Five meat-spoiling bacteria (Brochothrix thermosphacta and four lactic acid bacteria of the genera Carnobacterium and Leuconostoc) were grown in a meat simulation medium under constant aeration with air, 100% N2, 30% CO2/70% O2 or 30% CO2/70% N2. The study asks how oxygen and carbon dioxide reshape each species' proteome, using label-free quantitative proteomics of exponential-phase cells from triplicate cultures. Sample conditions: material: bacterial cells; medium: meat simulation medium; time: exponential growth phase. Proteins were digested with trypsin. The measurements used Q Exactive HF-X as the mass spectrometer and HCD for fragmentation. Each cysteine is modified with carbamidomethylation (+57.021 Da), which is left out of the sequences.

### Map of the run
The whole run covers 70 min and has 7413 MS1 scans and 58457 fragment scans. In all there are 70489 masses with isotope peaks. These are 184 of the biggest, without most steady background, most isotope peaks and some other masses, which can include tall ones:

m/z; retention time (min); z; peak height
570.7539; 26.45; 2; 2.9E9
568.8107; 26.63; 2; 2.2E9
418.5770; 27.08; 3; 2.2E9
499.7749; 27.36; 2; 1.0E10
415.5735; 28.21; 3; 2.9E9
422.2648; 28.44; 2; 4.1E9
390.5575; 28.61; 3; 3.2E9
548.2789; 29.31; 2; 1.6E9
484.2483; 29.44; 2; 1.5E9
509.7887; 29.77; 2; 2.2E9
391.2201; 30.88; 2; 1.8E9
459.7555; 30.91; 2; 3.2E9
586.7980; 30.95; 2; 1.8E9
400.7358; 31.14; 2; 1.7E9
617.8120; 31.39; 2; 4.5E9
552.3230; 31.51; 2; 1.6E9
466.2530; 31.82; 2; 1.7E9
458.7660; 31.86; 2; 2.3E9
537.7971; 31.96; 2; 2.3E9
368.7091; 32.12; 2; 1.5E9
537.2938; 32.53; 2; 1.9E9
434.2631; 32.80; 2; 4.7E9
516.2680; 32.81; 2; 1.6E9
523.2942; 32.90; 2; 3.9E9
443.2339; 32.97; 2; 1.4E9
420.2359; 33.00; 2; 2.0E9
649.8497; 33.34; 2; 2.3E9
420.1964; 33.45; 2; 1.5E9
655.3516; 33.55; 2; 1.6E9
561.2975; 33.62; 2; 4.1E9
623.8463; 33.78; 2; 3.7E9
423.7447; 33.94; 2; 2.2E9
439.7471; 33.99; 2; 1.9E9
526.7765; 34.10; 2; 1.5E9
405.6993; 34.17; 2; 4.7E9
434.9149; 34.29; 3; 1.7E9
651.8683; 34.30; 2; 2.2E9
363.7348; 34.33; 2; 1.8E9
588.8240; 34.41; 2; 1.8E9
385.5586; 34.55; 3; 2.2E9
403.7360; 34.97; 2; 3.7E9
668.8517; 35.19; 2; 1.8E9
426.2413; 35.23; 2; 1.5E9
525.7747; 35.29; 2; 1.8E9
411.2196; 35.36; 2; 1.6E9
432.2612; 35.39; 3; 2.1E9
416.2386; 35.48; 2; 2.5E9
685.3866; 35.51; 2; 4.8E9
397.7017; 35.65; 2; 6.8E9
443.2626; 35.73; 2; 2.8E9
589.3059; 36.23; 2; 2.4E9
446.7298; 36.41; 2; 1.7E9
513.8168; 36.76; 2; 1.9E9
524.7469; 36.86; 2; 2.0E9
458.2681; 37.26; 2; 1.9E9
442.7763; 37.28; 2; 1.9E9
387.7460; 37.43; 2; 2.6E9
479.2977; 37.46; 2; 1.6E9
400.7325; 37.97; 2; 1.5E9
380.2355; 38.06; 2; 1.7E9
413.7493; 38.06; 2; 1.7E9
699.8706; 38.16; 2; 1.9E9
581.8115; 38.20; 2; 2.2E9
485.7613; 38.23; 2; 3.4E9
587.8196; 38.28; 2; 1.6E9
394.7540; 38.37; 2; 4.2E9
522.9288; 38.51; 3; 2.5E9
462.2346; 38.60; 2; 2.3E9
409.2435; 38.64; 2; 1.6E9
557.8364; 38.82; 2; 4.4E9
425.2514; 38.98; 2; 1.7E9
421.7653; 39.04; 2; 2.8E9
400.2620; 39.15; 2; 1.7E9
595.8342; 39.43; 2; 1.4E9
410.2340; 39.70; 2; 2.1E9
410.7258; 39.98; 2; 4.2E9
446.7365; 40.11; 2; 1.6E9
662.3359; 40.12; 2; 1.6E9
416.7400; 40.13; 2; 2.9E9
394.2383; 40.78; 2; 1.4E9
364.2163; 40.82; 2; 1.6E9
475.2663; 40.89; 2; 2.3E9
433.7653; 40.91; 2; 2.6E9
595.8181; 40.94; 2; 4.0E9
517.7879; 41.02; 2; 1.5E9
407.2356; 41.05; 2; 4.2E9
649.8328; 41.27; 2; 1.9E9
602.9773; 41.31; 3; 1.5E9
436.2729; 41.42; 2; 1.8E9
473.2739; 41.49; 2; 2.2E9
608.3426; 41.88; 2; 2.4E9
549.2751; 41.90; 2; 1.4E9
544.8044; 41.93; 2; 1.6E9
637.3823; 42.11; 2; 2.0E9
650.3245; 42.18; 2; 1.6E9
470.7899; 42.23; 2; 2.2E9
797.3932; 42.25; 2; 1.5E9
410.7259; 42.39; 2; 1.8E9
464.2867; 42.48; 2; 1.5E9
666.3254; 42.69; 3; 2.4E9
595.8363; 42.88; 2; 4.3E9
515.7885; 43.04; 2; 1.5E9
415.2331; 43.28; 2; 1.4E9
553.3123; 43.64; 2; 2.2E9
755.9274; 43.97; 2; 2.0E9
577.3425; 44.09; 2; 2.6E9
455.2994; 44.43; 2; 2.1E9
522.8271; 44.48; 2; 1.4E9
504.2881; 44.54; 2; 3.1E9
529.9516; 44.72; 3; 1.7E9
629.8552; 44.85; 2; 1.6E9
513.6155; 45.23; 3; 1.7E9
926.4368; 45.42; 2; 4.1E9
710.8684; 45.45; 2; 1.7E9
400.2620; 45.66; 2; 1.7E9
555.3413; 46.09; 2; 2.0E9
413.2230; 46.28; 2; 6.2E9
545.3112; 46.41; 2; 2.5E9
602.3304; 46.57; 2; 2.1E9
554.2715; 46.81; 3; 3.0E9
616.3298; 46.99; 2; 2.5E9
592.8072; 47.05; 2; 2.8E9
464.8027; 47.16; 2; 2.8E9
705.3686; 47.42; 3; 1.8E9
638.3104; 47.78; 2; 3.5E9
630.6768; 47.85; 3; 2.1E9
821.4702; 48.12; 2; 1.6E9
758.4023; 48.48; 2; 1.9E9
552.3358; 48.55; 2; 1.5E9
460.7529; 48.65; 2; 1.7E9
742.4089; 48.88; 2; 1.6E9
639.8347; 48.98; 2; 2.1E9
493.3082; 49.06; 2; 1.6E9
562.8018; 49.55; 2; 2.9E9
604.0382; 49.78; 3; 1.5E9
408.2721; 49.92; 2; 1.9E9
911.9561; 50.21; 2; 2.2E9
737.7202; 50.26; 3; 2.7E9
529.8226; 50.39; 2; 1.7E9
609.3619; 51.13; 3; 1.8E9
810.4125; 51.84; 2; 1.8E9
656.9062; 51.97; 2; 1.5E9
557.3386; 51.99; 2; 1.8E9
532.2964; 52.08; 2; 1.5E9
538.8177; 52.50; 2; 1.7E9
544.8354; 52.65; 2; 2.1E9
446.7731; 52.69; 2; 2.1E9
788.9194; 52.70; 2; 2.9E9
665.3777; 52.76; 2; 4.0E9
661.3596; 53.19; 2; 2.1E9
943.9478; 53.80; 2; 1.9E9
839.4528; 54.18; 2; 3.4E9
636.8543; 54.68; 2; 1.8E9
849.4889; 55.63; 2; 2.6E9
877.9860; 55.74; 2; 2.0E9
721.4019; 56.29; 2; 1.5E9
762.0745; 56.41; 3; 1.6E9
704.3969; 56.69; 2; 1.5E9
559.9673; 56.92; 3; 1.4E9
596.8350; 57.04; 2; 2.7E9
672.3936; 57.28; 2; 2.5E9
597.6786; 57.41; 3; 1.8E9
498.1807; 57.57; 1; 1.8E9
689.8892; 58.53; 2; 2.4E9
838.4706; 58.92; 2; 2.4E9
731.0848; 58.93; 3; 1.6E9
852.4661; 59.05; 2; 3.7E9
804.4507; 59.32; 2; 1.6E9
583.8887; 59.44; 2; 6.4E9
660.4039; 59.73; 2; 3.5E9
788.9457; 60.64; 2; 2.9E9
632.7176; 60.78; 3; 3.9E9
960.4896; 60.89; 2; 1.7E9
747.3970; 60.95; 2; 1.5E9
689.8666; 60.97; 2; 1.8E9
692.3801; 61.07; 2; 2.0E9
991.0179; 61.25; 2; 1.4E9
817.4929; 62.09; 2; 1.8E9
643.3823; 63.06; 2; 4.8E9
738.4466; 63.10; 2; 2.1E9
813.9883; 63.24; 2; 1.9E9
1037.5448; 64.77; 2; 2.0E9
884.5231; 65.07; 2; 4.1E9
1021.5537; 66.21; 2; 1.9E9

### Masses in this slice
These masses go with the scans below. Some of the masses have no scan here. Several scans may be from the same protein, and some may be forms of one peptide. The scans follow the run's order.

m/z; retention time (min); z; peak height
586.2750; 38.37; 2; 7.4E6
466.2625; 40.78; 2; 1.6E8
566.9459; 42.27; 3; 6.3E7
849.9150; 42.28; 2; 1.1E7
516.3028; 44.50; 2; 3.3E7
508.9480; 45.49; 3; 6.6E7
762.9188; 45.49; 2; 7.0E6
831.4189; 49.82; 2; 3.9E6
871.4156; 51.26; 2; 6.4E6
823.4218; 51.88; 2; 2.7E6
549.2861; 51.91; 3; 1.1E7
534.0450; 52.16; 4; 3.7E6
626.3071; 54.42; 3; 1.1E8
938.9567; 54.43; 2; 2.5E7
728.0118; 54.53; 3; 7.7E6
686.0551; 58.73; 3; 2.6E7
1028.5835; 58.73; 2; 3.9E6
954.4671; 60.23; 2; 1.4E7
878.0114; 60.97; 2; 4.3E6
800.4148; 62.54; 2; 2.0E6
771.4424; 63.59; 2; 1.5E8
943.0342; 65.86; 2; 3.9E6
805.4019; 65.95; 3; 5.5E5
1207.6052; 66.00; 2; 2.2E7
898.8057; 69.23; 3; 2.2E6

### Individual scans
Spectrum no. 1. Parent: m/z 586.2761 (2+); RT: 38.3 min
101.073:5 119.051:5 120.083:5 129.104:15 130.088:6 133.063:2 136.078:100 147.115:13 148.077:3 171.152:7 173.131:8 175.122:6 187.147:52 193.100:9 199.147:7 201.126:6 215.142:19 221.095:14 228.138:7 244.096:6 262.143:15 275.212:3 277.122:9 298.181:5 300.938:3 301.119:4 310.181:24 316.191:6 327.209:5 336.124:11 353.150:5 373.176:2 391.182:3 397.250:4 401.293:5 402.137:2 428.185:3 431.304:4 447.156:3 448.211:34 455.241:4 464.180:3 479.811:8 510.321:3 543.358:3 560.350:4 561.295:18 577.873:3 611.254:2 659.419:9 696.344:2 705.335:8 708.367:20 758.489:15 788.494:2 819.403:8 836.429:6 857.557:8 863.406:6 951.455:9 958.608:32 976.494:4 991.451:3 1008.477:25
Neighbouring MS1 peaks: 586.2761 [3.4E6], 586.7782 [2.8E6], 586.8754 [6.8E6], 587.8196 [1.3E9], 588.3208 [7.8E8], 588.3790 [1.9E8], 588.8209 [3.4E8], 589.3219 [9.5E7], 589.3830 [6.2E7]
Fragment assignments:
147.115 y1
262.143 y2
448.211 y4
561.295 y5
708.367 y6
836.429 y7
951.455 y8
1008.477 y9
221.095 b2
336.124 b3
464.180 b4
611.254 b5
129.104 y1-H2O
130.088 y1-NH3
373.176 y3-H2O
819.403 y7-NH3
991.451 y9-NH3
447.156 b4-NH3
193.100 a2
244.096 DQ internal
301.119 GDQ internal
101.073 imm. Q
120.083 imm. F
136.078 imm. Y
Call: YGDQFIGEDK
Estimated confidence: near certain, 99%
Source protein: Arginine--tRNA ligase (argS, A0A1D2LC11)
Likely interfering peptide: TITVVVEGVKK (2+, m/z 586.88): b2 215.142, y2 275.212, b3 316.191, y4 431.304, y5 560.350, y6 659.419, y7 758.489, y8 857.557, y9 958.608

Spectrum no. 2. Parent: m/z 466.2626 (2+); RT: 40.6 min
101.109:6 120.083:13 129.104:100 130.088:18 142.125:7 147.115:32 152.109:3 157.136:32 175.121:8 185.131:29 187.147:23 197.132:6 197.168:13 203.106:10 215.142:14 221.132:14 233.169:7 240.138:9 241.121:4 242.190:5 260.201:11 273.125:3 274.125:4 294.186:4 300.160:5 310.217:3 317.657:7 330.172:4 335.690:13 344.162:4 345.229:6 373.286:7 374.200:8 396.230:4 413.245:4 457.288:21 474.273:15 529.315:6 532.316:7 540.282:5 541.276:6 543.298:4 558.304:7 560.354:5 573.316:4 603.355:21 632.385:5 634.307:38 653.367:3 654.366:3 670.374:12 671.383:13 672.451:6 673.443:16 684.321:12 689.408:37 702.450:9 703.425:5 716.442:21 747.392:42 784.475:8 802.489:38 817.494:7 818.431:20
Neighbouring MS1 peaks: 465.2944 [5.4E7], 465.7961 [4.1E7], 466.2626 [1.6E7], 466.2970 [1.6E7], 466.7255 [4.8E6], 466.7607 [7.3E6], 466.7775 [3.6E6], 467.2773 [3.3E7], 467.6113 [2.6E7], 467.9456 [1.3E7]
Fragment assignments:
175.121 y1
345.229 y3
474.273 y4
634.307 y5
317.657 y5²⁺
747.392 y6
374.200 y6²⁺
818.431 y7
185.131 b2
157.136 a2
300.160 EAV internal
Call: LALCEAVR
Estimated confidence: near certain, 99%
Source protein: Arginine--tRNA ligase (argS, A0A1D2LC11)

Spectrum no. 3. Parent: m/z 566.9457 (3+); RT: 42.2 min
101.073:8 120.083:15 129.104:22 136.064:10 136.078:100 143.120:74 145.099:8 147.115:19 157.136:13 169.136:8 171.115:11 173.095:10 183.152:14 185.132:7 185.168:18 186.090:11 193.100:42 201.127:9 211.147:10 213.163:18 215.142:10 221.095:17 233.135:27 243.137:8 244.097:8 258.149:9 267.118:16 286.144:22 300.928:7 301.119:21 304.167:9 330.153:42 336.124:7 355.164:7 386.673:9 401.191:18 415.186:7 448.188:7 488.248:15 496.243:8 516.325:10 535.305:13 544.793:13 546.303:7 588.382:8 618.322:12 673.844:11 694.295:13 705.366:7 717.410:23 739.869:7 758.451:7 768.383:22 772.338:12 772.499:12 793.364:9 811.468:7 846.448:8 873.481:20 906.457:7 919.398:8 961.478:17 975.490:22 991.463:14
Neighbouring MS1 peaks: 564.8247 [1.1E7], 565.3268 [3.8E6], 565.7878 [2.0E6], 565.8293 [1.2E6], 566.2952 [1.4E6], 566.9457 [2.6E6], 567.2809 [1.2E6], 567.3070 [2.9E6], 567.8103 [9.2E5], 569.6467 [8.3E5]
Compared with scan 1, this peptide measures about 527.28 Da heavier. The peaks in common include that scan's b2 and b3. Shifted by that mass: that scan's y4 to 975.490 (y8 here).
Fragment assignments:
304.167 y2
546.303 y4
975.490 y8
488.248 y8²⁺
544.793 y9²⁺
618.322 y10²⁺
739.869 y12²⁺
768.383 y13²⁺
221.095 b2
336.124 b3
673.844 y11-NH3²⁺
193.100 a2
301.119 GDQ internal
415.186 IGED internal
448.188 GDQF internal
101.073 imm. Q
120.083 imm. F
136.078 imm. Y
Call: YGDQFIGEDKLEER
Estimated confidence: near certain, 99%
Source protein: Arginine--tRNA ligase (argS, A0A1D2LC11)

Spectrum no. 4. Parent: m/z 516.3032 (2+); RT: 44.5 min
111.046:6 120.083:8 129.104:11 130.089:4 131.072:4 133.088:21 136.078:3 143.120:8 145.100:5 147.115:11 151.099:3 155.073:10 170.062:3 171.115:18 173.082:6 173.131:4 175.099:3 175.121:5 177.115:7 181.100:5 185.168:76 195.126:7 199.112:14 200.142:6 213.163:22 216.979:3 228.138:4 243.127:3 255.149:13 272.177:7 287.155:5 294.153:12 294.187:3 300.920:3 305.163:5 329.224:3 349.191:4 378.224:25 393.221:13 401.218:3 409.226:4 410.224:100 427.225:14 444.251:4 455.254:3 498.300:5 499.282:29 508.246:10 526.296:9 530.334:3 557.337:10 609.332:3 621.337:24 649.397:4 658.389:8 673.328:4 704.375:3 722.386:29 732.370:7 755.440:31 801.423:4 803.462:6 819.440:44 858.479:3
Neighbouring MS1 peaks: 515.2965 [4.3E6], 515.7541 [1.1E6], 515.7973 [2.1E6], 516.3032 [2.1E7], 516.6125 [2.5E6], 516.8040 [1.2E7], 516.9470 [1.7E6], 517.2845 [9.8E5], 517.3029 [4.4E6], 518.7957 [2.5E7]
Fragment assignments:
147.115 y1
294.153 y2
393.221 y3
508.246 y4
621.337 y5
722.386 y6
819.440 y7
410.224 y7²⁺
213.163 b2
129.104 y1-H2O
130.089 y1-NH3
329.224 y3-CH4SO
444.251 y4-CH4SO
557.337 y5-CH4SO
658.389 y6-CH4SO
704.375 y6-H2O
755.440 y7-CH4SO
801.423 y7-H2O
378.224 y7-CH4SO²⁺
401.218 y7-H2O²⁺
185.168 a2
171.115 PT-CO internal
181.100 PT-H2O internal
199.112 PT internal
427.225 PTLD internal
526.296 PTLDV internal
673.328 PTLDVM(ox) internal
Call: VLPTLDVM(ox)K
Estimated confidence: near certain, 99%
Source protein: Arginine--tRNA ligase (argS, A0A1D2LC11)

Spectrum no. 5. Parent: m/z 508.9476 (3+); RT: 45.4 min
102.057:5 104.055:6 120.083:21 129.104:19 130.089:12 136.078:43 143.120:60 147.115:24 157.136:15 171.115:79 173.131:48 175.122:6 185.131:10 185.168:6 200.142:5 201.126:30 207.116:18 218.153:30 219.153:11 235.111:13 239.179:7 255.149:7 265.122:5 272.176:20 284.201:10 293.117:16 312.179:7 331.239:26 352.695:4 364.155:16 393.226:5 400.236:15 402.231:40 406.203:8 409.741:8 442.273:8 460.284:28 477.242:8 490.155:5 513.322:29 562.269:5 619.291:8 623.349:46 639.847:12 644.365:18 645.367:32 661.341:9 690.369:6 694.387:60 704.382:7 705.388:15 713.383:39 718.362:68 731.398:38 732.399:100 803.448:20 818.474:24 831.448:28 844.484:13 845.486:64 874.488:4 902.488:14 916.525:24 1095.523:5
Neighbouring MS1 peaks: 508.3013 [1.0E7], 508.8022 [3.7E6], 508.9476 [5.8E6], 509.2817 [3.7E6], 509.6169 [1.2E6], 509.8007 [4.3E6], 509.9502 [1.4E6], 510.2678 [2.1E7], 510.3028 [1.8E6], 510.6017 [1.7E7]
Fragment assignments:
147.115 y1
218.153 y2
331.239 y3
460.284 y4
623.349 y5
312.179 y5²⁺
694.387 y6
639.847 y11²⁺
713.383 y12²⁺
661.341 b5
718.362 b6
831.448 b7
902.488 b8
129.104 y1-H2O
130.089 y1-NH3
200.142 y2-H2O
201.126 y2-NH3
442.273 y4-H2O
704.382 y12-H2O²⁺
219.153 a2
690.369 a6
803.448 a7
874.488 a8
364.155 AYE internal
406.203 YEL internal
477.242 LAYE internal
562.269 FREE internal
102.057 imm. E
120.083 imm. F
136.078 imm. Y
Call: VFREEGLAYELAK
Estimated confidence: near certain, 99%
Source protein: Arginine--tRNA ligase (argS, A0A1D2LC11)

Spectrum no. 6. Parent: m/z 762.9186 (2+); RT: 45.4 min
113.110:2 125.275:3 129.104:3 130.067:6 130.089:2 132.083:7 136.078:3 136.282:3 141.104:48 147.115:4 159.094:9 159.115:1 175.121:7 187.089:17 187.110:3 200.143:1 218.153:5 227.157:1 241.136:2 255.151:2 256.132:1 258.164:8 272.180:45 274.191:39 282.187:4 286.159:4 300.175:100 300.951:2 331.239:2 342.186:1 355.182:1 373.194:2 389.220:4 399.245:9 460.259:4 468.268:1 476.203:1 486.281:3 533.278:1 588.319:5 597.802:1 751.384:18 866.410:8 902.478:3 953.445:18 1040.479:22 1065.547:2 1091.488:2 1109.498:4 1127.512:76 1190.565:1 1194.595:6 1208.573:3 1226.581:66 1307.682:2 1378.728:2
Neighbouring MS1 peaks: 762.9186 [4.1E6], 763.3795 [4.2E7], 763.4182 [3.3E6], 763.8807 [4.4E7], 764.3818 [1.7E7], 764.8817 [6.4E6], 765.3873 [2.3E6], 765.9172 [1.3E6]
Same neutral mass as scan 5, at another charge and at about the same time. Recurring here: that scan's b8, y1, y2 and y3.
Fragment assignments:
147.115 y1
218.153 y2
331.239 y3
902.478 b8
1065.547 b9
533.278 b9²⁺
1194.595 b10
597.802 b10²⁺
1307.682 b11
1378.728 b12
129.104 y1-H2O
130.089 y1-NH3
200.143 y2-H2O
136.078 imm. Y
Call: VFREEGLAYELAK
Estimated confidence: very likely, 90%
Source protein: Arginine--tRNA ligase (argS, A0A1D2LC11)
Likely interfering peptide: LWVSSSDYQADVR (2+, m/z 763.38): y1 175.121, y2 274.191, b2 300.175, y3 389.220, b3 399.245, y4 460.259, b4 486.281, y5 588.319, y6 751.384, y7 866.410, y8 953.445, y9 1040.479, y10 1127.512, y11 1226.581

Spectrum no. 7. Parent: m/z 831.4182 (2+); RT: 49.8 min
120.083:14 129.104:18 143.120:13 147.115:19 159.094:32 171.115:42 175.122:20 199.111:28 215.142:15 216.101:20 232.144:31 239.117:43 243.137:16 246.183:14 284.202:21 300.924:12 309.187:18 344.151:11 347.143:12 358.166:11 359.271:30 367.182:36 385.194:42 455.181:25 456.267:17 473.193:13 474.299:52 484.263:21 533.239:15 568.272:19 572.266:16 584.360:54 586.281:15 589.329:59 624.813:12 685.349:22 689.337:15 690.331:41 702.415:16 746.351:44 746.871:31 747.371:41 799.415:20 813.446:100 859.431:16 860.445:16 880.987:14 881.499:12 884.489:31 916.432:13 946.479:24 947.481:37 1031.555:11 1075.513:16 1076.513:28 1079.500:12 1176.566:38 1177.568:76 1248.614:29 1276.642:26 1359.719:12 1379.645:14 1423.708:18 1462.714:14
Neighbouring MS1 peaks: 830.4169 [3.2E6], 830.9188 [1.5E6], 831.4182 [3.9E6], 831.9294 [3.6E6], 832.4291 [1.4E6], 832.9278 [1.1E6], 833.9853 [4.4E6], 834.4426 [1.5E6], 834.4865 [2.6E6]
Fragment assignments:
175.122 y1
1423.708 y13
239.117 b2
120.083 imm. F
Call: THGDFATNIAM(ox)QLAR
Estimated confidence: toss-up, 60%
Alternatives: none of these [toss-up, 40%]
Source protein: Arginine--tRNA ligase (argS, A0A1D2LC11), if the peptide is right

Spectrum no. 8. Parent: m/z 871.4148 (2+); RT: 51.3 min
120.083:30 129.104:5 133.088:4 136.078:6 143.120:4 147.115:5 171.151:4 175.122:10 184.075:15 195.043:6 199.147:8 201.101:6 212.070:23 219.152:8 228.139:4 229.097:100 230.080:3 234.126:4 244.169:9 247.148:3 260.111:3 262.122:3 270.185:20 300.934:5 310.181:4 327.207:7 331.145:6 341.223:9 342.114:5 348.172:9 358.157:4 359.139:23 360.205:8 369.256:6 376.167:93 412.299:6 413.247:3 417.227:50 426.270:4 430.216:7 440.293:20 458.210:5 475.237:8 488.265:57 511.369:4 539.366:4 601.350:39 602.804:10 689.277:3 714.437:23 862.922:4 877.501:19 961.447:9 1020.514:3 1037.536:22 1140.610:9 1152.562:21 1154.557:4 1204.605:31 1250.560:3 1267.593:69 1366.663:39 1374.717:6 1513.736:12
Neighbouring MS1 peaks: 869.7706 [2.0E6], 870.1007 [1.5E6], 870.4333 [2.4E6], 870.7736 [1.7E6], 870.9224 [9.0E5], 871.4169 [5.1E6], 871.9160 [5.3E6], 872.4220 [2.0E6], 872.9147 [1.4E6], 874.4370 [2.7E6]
Fragment assignments:
175.122 y1
360.205 y3
417.227 y4
488.265 y5
601.350 y6
714.437 y7
877.501 y8
1037.536 y9
1152.562 y10
1267.593 y11
1366.663 y12
1513.736 y13
229.097 b2
376.167 b3
475.237 b4
1020.514 y9-NH3
1250.560 y11-NH3
212.070 b2-NH3
358.157 b3-H2O
359.139 b3-NH3
458.210 b4-NH3
201.101 a2
348.172 a3
219.152 FV-CO internal
234.126 NF-CO internal
247.148 FV internal
262.122 NF internal
120.083 imm. F
136.078 imm. Y
Call: NNFVDDCYLLAGGQR
Estimated confidence: near certain, 99%
Source protein: Putative 4-oxalocrotonate tautomerase, isomerase activity (BTBSAS_10319, A0A2X0QDZ6)

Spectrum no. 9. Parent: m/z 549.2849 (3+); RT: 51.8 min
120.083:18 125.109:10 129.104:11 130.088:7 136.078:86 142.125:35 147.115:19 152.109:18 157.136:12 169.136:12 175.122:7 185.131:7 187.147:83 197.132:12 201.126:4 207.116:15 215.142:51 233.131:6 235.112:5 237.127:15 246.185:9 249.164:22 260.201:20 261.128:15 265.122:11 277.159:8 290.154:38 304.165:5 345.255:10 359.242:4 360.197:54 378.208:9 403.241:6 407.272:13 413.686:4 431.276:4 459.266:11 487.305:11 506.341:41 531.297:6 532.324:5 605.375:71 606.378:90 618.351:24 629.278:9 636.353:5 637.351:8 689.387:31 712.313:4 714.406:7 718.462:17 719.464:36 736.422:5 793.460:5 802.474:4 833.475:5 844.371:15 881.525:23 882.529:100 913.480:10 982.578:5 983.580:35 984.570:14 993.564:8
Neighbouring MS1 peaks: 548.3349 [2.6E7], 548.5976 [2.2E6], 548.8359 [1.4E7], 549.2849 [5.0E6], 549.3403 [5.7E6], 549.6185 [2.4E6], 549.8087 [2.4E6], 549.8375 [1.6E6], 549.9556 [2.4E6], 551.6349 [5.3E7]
Fragment assignments:
175.122 y1
359.242 y3
487.305 y4
618.351 y5
689.387 y6
802.474 y7
629.278 b6
844.371 b8
712.313 b7-H2O
413.686 b8-H2O²⁺
120.083 imm. F
Call: THGDFATNIAMQLAR
Estimated confidence: very likely, 90%
Source protein: Arginine--tRNA ligase (argS, A0A1D2LC11)

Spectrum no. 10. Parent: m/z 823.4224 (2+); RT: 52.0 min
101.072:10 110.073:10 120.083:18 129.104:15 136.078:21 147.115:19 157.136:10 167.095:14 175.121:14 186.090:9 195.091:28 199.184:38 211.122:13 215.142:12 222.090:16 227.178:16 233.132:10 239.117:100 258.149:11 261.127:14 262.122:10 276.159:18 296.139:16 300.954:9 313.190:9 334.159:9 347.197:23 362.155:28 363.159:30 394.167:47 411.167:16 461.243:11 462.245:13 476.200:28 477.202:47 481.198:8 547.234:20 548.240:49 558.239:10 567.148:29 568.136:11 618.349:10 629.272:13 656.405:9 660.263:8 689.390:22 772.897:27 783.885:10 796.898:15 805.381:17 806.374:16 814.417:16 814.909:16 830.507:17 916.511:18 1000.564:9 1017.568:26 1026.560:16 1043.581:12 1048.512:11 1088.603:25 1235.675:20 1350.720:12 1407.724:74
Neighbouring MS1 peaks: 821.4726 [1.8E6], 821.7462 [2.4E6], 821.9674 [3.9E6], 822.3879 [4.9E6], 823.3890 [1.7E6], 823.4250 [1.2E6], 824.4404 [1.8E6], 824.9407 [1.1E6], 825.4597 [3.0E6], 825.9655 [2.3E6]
The same neutral mass as scan 9, in a different charge state and at about the same time. Shared peaks include scan 9's b6, y1, y5 and y6.
Fragment assignments:
175.121 y1
618.349 y5
689.390 y6
916.511 y8
1017.568 y9
1088.603 y10
1235.675 y11
1407.724 y13
772.897 y14²⁺
239.117 b2
296.139 b3
411.167 b4
558.239 b5
629.272 b6
211.122 a2
814.417 precursor-H2O²⁺
814.909 precursor-NH3²⁺
313.190 QLA internal
101.072 imm. Q
110.073 imm. H
120.083 imm. F
Call: THGDFATNIAMQLAR
Estimated confidence: near certain, 99%
Source protein: Arginine--tRNA ligase (argS, A0A1D2LC11)

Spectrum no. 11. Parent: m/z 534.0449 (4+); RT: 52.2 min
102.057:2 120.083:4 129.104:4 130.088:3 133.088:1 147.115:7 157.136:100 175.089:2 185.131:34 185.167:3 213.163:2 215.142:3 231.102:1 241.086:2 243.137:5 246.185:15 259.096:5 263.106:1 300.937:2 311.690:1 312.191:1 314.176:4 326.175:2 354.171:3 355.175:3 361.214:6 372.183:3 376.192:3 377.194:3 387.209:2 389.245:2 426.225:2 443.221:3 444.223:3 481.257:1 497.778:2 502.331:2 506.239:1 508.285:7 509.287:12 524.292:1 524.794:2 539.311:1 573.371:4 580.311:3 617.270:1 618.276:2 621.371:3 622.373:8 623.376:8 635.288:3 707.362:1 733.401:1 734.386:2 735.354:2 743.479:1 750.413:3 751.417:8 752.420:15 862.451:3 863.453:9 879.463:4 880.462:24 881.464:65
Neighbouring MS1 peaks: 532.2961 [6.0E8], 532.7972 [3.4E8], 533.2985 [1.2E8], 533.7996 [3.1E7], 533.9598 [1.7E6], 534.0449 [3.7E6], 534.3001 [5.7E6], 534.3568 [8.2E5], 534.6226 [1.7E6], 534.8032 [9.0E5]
Fragment assignments:
426.225 y4
539.311 y5
481.257 y9²⁺
580.311 y11²⁺
387.209 y11³⁺
213.163 b2
707.362 y14-H2O²⁺
185.167 a2
102.057 imm. E
120.083 imm. F
Call: VLIEFVSANPTGDLHLGHGR with an M+1 precursor
Estimated confidence: toss-up, 50%
Alternatives: none of these [toss-up, 50%]
Source protein: Arginine--tRNA ligase (argS, A0A1D2LC11), if the peptide is right

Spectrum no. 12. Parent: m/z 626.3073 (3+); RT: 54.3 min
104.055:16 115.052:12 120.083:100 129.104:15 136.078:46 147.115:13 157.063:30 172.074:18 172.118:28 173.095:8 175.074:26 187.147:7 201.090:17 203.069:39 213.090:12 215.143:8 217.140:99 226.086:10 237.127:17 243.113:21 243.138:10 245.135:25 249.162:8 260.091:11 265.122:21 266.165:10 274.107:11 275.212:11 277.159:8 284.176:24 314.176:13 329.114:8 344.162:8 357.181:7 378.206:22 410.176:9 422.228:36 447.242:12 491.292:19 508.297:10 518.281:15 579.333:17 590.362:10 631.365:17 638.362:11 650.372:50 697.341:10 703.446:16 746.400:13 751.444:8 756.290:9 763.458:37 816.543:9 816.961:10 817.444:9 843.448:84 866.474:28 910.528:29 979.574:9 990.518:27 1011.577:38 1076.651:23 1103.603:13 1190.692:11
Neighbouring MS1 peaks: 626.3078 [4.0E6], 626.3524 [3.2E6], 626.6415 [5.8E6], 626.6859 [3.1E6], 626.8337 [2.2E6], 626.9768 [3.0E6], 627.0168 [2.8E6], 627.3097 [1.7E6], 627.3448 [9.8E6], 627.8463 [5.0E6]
Fragment assignments:
147.115 y1
284.176 y2
447.242 y3
518.281 y4
631.365 y5
746.400 y6
843.448 y7
422.228 y7²⁺
990.518 y8
1103.603 y9
203.069 b2
260.091 b3
129.104 y1-H2O
266.165 y2-H2O
329.114 b4-H2O
756.290 b7-H2O
175.074 a2
378.206 TYL internal
697.341 PDIAYH internal
120.083 imm. F
136.078 imm. Y
Call: SDGSYTYLFPDIAYHK
Estimated confidence: near certain, 99%
Source protein: Arginine--tRNA ligase (argS, A0A1D2LC11)

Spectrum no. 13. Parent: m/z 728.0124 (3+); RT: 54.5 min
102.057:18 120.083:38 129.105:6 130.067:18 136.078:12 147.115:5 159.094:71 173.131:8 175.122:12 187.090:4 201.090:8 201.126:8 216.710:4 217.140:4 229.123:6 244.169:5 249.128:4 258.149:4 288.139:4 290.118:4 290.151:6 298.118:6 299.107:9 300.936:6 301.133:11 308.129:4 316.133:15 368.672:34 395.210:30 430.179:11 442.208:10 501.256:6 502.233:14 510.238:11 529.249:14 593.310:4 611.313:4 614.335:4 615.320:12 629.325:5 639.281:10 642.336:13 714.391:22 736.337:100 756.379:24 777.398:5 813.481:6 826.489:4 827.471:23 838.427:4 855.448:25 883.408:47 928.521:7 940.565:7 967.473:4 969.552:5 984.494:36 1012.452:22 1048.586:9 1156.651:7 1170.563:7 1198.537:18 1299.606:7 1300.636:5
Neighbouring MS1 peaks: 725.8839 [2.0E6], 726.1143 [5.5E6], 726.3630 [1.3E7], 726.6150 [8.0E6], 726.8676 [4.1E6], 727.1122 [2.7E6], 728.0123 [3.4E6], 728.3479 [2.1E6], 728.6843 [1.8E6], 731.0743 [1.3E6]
Fragment assignments:
175.122 y1
395.210 y3
510.238 y4
639.281 y5
736.337 y6
368.672 y6²⁺
883.408 y7
442.208 y7²⁺
1012.452 y8
1198.537 y9
301.133 b2
430.179 b3
529.249 b4
642.336 b5
756.379 b6
855.448 b7
984.494 b8
838.427 b7-NH3
967.473 b8-NH3
501.256 a4
614.335 a5
201.126 EV-CO internal
229.123 EV internal
288.139 EW-CO internal
316.133 EW internal
102.057 imm. E
120.083 imm. F
136.078 imm. Y
159.094 imm. W
Call: YHEVLNVEWEFPEDGYR
Estimated confidence: near certain, 99%
Source protein: Arginine--tRNA ligase (argS, A0A1D2LC11)

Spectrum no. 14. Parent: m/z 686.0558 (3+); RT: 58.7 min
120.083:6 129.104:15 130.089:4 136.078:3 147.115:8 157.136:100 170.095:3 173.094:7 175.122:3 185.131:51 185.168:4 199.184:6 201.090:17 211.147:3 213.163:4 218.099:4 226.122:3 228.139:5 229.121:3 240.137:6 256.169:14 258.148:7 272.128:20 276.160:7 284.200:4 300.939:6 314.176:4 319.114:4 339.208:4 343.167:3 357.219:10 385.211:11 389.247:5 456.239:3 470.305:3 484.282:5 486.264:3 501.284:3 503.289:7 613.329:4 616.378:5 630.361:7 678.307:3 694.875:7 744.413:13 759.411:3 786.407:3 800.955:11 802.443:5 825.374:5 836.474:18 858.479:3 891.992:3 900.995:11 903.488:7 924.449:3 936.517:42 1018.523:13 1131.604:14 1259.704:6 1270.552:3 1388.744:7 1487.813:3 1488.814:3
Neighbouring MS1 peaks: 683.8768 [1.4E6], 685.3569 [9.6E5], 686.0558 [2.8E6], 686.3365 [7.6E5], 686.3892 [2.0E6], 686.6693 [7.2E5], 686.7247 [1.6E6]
Fragment assignments:
147.115 y1
276.160 y2
389.247 y3
503.289 y4
616.378 y5
802.443 y7
903.488 y8
1018.523 y9
1131.604 y10
1259.704 y11
630.361 y11²⁺
1388.744 y12
694.875 y12²⁺
1487.813 y13
744.413 y13²⁺
800.955 y14²⁺
836.474 y15²⁺
900.995 y16²⁺
936.517 y17²⁺
185.131 b2
256.169 b3
385.211 b4
129.104 y1-H2O
130.089 y1-NH3
258.148 y2-H2O
486.264 y4-NH3
891.992 y16-H2O²⁺
157.136 a2
357.219 a4
173.094 AE-CO internal
185.168 LV-CO internal
201.090 AE internal
213.163 LV internal
228.139 LN internal
229.121 VE internal
272.128 AEA internal
284.200 ALV internal
314.176 IAE internal
470.305 LVEK internal
1488.814 y13 isotope
Call: AIAEALVEKLDTDALNIEK
Estimated confidence: near certain, 99%
Source protein: Arginine--tRNA ligase (argS, A0A1D2LC11)

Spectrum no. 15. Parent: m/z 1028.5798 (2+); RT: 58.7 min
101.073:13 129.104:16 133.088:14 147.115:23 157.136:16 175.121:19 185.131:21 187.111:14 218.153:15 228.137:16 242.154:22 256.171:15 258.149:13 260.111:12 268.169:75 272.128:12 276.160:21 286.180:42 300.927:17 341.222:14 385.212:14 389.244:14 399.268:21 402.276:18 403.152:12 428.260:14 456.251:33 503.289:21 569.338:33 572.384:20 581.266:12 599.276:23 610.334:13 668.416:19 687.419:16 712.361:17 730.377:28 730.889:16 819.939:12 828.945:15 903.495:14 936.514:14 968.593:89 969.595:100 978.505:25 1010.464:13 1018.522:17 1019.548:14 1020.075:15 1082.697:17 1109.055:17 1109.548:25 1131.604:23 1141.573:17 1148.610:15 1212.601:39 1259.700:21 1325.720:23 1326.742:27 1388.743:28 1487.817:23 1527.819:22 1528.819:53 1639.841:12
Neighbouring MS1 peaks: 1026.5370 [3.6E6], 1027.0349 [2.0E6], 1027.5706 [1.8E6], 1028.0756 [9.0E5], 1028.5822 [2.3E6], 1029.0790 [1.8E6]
Same neutral mass as scan 14, at another charge and at about the same time. The peaks in common include that scan's y4, y8, y9, y10, y11, y12, y13 and y17²⁺.
Fragment assignments:
147.115 y1
276.160 y2
389.244 y3
503.289 y4
687.419 y6
903.495 y8
1018.522 y9
1131.604 y10
1259.700 y11
1388.743 y12
1487.817 y13
936.514 y17²⁺
185.131 b2
256.171 b3
385.212 b4
456.251 b5
569.338 b6
129.104 y1-H2O
258.149 y2-H2O
157.136 a2
272.128 AEA internal
341.222 LNI internal
403.152 DTDA internal
Call: AIAEALVEKLDTDALNIEK
Estimated confidence: near certain, 99%
Source protein: Arginine--tRNA ligase (argS, A0A1D2LC11)
Likely interfering peptide: VSVLQNSDEIPAEVGLAIAK (2+, m/z 1027.09): b2 187.111, y2 218.153, b3 286.180, b4 399.268, y4 402.276, y6 572.384, y10 968.593

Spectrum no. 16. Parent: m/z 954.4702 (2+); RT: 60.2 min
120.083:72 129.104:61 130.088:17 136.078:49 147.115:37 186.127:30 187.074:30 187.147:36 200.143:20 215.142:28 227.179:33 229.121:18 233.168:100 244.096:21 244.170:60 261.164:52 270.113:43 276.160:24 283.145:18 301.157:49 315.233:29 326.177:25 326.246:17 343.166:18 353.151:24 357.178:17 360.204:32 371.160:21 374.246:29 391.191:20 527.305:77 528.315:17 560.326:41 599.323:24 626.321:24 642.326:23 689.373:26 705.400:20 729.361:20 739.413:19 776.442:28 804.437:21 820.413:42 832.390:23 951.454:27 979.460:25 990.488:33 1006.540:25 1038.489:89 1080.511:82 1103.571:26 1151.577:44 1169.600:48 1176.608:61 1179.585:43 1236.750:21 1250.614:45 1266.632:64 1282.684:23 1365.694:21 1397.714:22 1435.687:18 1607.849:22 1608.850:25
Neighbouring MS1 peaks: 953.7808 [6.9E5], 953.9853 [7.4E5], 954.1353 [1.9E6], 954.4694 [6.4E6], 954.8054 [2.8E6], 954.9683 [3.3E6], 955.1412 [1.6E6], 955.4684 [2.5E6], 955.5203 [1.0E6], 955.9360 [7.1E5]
Fragment assignments: nothing assigned
Call: no confident match

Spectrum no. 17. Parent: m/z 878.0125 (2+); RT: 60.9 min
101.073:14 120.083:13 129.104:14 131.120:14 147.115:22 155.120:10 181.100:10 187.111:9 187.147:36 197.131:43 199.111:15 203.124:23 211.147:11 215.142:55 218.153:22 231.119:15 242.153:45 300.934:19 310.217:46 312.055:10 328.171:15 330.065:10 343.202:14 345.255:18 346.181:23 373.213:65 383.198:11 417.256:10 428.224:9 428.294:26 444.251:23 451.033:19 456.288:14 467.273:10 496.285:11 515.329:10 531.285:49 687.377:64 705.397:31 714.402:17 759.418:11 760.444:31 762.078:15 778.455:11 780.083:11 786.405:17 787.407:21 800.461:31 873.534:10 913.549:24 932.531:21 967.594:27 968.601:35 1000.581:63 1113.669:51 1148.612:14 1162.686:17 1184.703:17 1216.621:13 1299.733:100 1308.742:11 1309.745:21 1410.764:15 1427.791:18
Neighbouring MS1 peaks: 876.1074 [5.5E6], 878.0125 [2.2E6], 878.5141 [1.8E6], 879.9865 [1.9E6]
Fragment assignments:
147.115 y1
373.213 y3
444.251 y4
531.285 y5
687.377 y7
800.461 y8
913.549 y9
1000.581 y10
1113.669 y11
1184.703 y12
1299.733 y13
1427.791 y14
714.402 y14²⁺
215.142 b2
456.288 b4
129.104 y1-H2O
1410.764 y14-NH3
705.397 y14-H2O²⁺
197.131 b2-H2O
310.217 b3-H2O
187.147 a2
428.294 a4
187.111 VS internal
242.153 LQ internal
343.202 TLQ internal
101.073 imm. Q
Call: ITLQN(deam)ALSLIGVSAPEK
Estimated confidence: near certain, 99%
Source protein: Arginine--tRNA ligase (argS, A0A1D2LC11)

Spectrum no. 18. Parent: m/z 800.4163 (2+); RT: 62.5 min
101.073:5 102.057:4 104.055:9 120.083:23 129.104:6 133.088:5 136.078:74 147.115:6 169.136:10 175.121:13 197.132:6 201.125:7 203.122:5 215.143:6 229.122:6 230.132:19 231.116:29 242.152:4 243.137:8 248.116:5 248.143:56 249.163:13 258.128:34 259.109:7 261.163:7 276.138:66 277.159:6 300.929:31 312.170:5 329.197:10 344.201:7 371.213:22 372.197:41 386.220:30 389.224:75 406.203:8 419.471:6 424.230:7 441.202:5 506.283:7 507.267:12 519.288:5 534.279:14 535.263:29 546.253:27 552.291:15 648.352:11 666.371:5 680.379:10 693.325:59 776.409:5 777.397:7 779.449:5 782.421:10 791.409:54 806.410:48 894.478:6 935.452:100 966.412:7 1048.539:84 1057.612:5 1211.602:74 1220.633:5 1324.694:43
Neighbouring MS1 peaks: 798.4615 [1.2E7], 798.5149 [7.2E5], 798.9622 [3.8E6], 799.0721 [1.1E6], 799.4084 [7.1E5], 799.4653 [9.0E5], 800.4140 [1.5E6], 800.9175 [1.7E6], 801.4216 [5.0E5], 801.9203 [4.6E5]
Fragment assignments:
175.121 y1
329.197 y3
386.220 y4
546.253 y5
693.325 y6
806.410 y7
935.452 y8
1048.539 y9
1211.602 y10
1324.694 y11
276.138 b2
389.224 b3
552.291 b4
312.170 y3-NH3
258.128 b2-H2O
259.109 b2-NH3
371.213 b3-H2O
372.197 b3-NH3
534.279 b4-H2O
535.263 b4-NH3
648.352 b5-NH3
776.409 b6-H2O
777.397 b6-NH3
101.073 a1
248.143 a2
791.409 precursor-H2O²⁺
215.143 IE-CO internal
243.137 IE internal
249.163 LY-CO internal
261.163 FL internal
277.159 LY internal
406.203 YIE internal
424.230 FLY internal
519.288 LYIE internal
102.057 imm. E
120.083 imm. F
136.078 imm. Y
Call: QFLYIEIFCGPGR
Estimated confidence: near certain, 99%
Source protein: Putative 4-oxalocrotonate tautomerase, isomerase activity (BTBSAS_10319, A0A2X0QDZ6)

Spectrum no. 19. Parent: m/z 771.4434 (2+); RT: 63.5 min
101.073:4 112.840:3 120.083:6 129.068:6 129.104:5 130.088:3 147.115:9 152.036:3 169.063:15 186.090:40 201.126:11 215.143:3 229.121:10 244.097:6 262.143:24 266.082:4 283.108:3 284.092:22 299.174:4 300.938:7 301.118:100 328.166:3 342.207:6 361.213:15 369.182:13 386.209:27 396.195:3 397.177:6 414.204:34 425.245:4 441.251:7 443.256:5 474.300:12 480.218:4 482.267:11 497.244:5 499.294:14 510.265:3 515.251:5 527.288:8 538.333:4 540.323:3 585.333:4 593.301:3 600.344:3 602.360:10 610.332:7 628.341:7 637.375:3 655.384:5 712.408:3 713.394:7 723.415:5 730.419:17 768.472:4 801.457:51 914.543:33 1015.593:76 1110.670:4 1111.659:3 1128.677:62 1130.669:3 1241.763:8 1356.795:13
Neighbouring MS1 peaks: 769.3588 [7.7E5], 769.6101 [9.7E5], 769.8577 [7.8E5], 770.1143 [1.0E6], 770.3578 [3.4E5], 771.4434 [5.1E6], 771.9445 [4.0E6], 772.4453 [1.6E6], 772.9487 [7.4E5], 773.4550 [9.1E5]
Fragment assignments:
147.115 y1
262.143 y2
361.213 y3
474.300 y4
602.360 y5
730.419 y6
801.457 y7
914.543 y8
1015.593 y9
1128.677 y10
1241.763 y11
1356.795 y12
186.090 b2
301.118 b3
414.204 b4
527.288 b5
628.341 b6
129.104 y1-H2O
130.088 y1-NH3
585.333 y5-NH3
712.408 y6-H2O
713.394 y6-NH3
499.294 y9-H2O²⁺
1110.670 y10-H2O
1111.659 y10-NH3
169.063 b2-NH3
283.108 b3-H2O
284.092 b3-NH3
396.195 b4-H2O
397.177 b4-NH3
510.265 b5-NH3
610.332 b6-H2O
723.415 b7-H2O
386.209 a4
600.344 a6
201.126 DI-CO internal
215.143 LT internal
229.121 DI internal
244.097 QD internal
328.166 AQQ internal
342.207 DIL internal
441.251 LAQQ internal
443.256 DILT internal
101.073 imm. Q
Call: GQDILTLAQQLVDK
Estimated confidence: near certain, 99%
Source protein: Arginine--tRNA ligase (argS, A0A1D2LC11)

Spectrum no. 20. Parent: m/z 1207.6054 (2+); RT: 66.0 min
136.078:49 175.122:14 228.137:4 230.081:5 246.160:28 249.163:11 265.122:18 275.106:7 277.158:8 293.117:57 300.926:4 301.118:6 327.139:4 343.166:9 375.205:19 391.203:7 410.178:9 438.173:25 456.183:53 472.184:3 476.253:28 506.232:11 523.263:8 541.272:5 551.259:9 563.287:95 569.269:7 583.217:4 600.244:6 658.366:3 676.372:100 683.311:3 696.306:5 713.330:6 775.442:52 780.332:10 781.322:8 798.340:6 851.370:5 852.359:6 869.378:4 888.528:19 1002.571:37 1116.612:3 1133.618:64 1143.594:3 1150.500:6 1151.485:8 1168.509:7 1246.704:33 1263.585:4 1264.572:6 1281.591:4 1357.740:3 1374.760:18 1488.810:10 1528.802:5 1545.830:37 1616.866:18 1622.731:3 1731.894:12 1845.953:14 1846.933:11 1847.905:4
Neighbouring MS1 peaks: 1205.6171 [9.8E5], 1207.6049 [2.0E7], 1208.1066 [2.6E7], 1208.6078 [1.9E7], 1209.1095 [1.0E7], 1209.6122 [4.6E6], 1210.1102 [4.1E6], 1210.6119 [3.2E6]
Fragment assignments:
175.122 y1
246.160 y2
375.205 y3
476.253 y4
563.287 y5
676.372 y6
775.442 y7
888.528 y8
1002.571 y9
1133.618 y10
1246.704 y11
1374.760 y12
1488.810 y13
1545.830 y14
1616.866 y15
1731.894 y16
1845.953 y17
293.117 b2
456.183 b3
569.269 b4
683.311 b5
798.340 b6
869.378 b7
1168.509 b10
1281.591 b11
658.366 y6-H2O
1357.740 y12-NH3
1528.802 y14-NH3
275.106 b2-H2O
438.173 b3-H2O
551.259 b4-H2O
780.332 b6-H2O
781.322 b6-NH3
851.370 b7-H2O
852.359 b7-NH3
1150.500 b10-H2O
1151.485 b10-NH3
1263.585 b11-H2O
1264.572 b11-NH3
1622.731 b14-NH3
265.122 a2
541.272 a4
228.137 IN internal
230.081 ND internal
249.163 YI-CO internal
277.158 YI internal
301.118 NDA internal
327.139 YY internal
343.166 IND internal
391.203 YIN internal
506.232 YIND internal
136.078 imm. Y
Call: EYYINDAGNQIMNLVLSTEAR
Estimated confidence: near certain, 99%
Source protein: Arginine--tRNA ligase (argS, A0A1D2LC11)

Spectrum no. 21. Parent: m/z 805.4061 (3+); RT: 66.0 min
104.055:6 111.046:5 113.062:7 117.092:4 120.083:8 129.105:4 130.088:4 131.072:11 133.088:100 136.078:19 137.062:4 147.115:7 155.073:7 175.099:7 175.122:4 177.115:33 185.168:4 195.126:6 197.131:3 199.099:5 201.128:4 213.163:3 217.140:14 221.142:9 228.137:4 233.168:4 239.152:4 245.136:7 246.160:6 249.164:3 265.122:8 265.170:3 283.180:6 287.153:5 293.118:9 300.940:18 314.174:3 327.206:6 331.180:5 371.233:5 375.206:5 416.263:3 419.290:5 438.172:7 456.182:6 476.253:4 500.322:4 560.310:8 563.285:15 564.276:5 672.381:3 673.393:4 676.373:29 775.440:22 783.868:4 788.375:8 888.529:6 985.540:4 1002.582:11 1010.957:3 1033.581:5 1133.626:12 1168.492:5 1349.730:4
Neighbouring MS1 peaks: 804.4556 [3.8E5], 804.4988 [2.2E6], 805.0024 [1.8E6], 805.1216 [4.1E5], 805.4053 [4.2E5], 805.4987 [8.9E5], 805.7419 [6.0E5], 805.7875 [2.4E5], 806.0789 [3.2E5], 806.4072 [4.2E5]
Same neutral mass as scan 20, at another charge and at about the same time. Shared peaks include that scan's y3, y4, y5, y6, y7, y8, y9 and y10.
Fragment assignments:
175.122 y1
246.160 y2
375.206 y3
476.253 y4
563.285 y5
676.373 y6
775.440 y7
888.529 y8
1002.582 y9
1133.626 y10
293.118 b2
456.182 b3
1168.492 b10
985.540 y9-NH3
438.172 b3-H2O
265.122 a2
327.206 NLV internal
104.055 imm. M
136.078 imm. Y
Call: EYYINDAGNQIMNLVLSTEAR
Estimated confidence: near certain, 99%
Source protein: Arginine--tRNA ligase (argS, A0A1D2LC11)

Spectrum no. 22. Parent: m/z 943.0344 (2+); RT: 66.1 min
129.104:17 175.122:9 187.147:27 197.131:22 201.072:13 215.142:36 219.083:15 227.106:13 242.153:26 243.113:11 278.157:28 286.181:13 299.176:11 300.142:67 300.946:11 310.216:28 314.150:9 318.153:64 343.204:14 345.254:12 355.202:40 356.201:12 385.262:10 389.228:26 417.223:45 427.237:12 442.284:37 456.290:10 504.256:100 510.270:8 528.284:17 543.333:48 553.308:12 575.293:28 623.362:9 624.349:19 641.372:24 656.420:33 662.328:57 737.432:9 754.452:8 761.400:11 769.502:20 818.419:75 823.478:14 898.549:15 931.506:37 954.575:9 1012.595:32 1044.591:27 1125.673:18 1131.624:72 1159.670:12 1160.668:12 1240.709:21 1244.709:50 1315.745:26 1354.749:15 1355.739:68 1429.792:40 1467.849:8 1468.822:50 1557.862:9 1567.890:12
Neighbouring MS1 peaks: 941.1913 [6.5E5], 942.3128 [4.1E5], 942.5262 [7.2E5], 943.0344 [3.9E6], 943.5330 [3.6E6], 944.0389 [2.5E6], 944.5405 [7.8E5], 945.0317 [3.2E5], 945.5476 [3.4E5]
Against scan 17, the neutral mass is about 130.04 Da heavier. Shared peaks include scan 17's b2 and b4. Shifted by that mass: scan 17's y13 to 1429.792 (y14 here), y14 to 1557.862 (y15 here).
Fragment assignments:
278.157 y2
504.256 y4
575.293 y5
662.328 y6
761.400 y7
818.419 y8
931.506 y9
1044.591 y10
1131.624 y11
1244.709 y12
1315.745 y13
1429.792 y14
1557.862 y15
215.142 b2
456.290 b4
641.372 b6
754.452 b7
954.575 b9
197.131 b2-H2O
310.216 b3-H2O
553.308 b5-NH3
623.362 b6-H2O
624.349 b6-NH3
737.432 b7-NH3
823.478 b8-H2O
187.147 a2
227.106 PE internal
242.153 LQ internal
243.113 QN internal
299.176 NAL internal
314.150 QNA internal
343.204 TLQ internal
355.202 PEK internal
356.201 LQN internal
427.237 LQNA internal
Call: ITLQNALSLIGVSAPEKM
Estimated confidence: very likely, 90%
Source protein: Arginine--tRNA ligase (argS, A0A1D2LC11)

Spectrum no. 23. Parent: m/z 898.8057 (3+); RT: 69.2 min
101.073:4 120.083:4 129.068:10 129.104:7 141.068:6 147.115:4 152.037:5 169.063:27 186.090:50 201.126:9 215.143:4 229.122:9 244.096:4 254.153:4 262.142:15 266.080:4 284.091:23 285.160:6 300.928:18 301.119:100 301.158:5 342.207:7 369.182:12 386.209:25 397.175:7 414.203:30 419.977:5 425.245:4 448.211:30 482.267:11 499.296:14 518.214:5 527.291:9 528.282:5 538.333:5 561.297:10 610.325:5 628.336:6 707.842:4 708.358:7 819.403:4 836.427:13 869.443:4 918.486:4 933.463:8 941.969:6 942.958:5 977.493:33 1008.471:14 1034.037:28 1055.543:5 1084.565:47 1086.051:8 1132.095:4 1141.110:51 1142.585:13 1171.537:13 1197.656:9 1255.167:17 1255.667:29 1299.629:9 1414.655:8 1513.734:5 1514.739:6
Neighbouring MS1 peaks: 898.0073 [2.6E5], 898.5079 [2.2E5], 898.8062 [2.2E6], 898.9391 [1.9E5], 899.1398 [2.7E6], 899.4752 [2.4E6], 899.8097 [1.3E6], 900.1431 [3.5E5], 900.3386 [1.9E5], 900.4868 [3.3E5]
Against scan 19, the neutral mass is about 1152.52 Da heavier. Recurring here: scan 19's b2, b3, b4, b5, b6, y1 and y2. Shifted by that mass: scan 19's y3 to 1513.734 (y13 here).
Fragment assignments:
147.115 y1
262.142 y2
448.211 y4
561.297 y5
708.358 y6
836.427 y7
1008.471 y9
1171.537 y10
1299.629 y11
1414.655 y12
707.842 y12²⁺
1513.734 y13
941.969 y16²⁺
977.493 y17²⁺
1034.037 y18²⁺
1084.565 y19²⁺
1141.110 y20²⁺
1197.656 y21²⁺
1255.167 y22²⁺
186.090 b2
301.119 b3
414.203 b4
527.291 b5
628.336 b6
129.104 y1-H2O
819.403 y7-NH3
869.443 y15-NH3²⁺
933.463 y16-NH3²⁺
1132.095 y20-H2O²⁺
169.063 b2-NH3
284.091 b3-NH3
397.175 b4-NH3
610.325 b6-H2O
386.209 a4
499.296 a5
201.126 DI-CO internal
215.143 LT internal
229.122 DI internal
244.096 QD internal
342.207 DIL internal
101.073 imm. Q
120.083 imm. F
1255.667 y22²⁺ isotope
1514.739 y13 isotope
Call: GQDILTLAQQLVDKYGDQFIGEDK
Estimated confidence: near certain, 99%
Source protein: Arginine--tRNA ligase (argS, A0A1D2LC11)

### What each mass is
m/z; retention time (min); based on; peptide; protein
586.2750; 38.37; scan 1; YGDQFIGEDK; argS
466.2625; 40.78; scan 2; LALCEAVR; argS
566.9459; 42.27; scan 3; YGDQFIGEDKLEER; argS
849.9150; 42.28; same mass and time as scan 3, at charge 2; YGDQFIGEDKLEER; argS
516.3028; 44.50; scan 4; VLPTLDVM(ox)K; argS
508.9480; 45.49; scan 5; VFREEGLAYELAK; argS
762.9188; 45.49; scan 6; VFREEGLAYELAK; argS
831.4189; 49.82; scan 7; THGDFATNIAM(ox)QLAR (uncertain); argS, if the peptide is right
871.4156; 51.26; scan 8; NNFVDDCYLLAGGQR; Putative 4-oxalocrotonate tautomerase, isomerase activity (A0A2X0QDZ6)
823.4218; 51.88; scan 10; THGDFATNIAMQLAR; argS
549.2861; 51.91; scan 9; THGDFATNIAMQLAR; argS
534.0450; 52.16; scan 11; VLIEFVSANPTGDLHLGHGR with an M+1 precursor (uncertain); argS, if the peptide is right
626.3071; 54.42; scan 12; SDGSYTYLFPDIAYHK; argS
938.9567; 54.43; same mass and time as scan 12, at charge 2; SDGSYTYLFPDIAYHK; argS
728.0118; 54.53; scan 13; YHEVLNVEWEFPEDGYR; argS
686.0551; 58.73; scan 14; AIAEALVEKLDTDALNIEK; argS
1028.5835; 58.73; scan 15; AIAEALVEKLDTDALNIEK; argS
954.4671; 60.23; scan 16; unlabelled; -
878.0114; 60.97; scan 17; ITLQN(deam)ALSLIGVSAPEK; argS
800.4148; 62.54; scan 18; QFLYIEIFCGPGR; Putative 4-oxalocrotonate tautomerase, isomerase activity (A0A2X0QDZ6)
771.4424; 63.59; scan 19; GQDILTLAQQLVDK; argS
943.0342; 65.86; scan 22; ITLQNALSLIGVSAPEKM; argS
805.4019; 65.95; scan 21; EYYINDAGNQIMNLVLSTEAR; argS
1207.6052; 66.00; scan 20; EYYINDAGNQIMNLVLSTEAR; argS
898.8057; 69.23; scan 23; GQDILTLAQQLVDKYGDQFIGEDK; argS

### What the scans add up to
- Scans 1, 2, 3, 4, 5, 6, 9, 10, 12, 13, 14, 15, 17, 19, 20, 21, 22 and 23: 14 peptides of Arginine--tRNA ligase (argS, A0A1D2LC11). These scans cover residues 42-56, 64-82, 166-231, 234-246, 273-281, 311-326 and 533-558 of its 558 residues. Scans 7 and 11 may belong here too.
- Scans 8 and 18: 2 peptides of Putative 4-oxalocrotonate tautomerase, isomerase activity (BTBSAS_10319, A0A2X0QDZ6). These scans cover residues 50-64 and 67-79 of its 130 residues.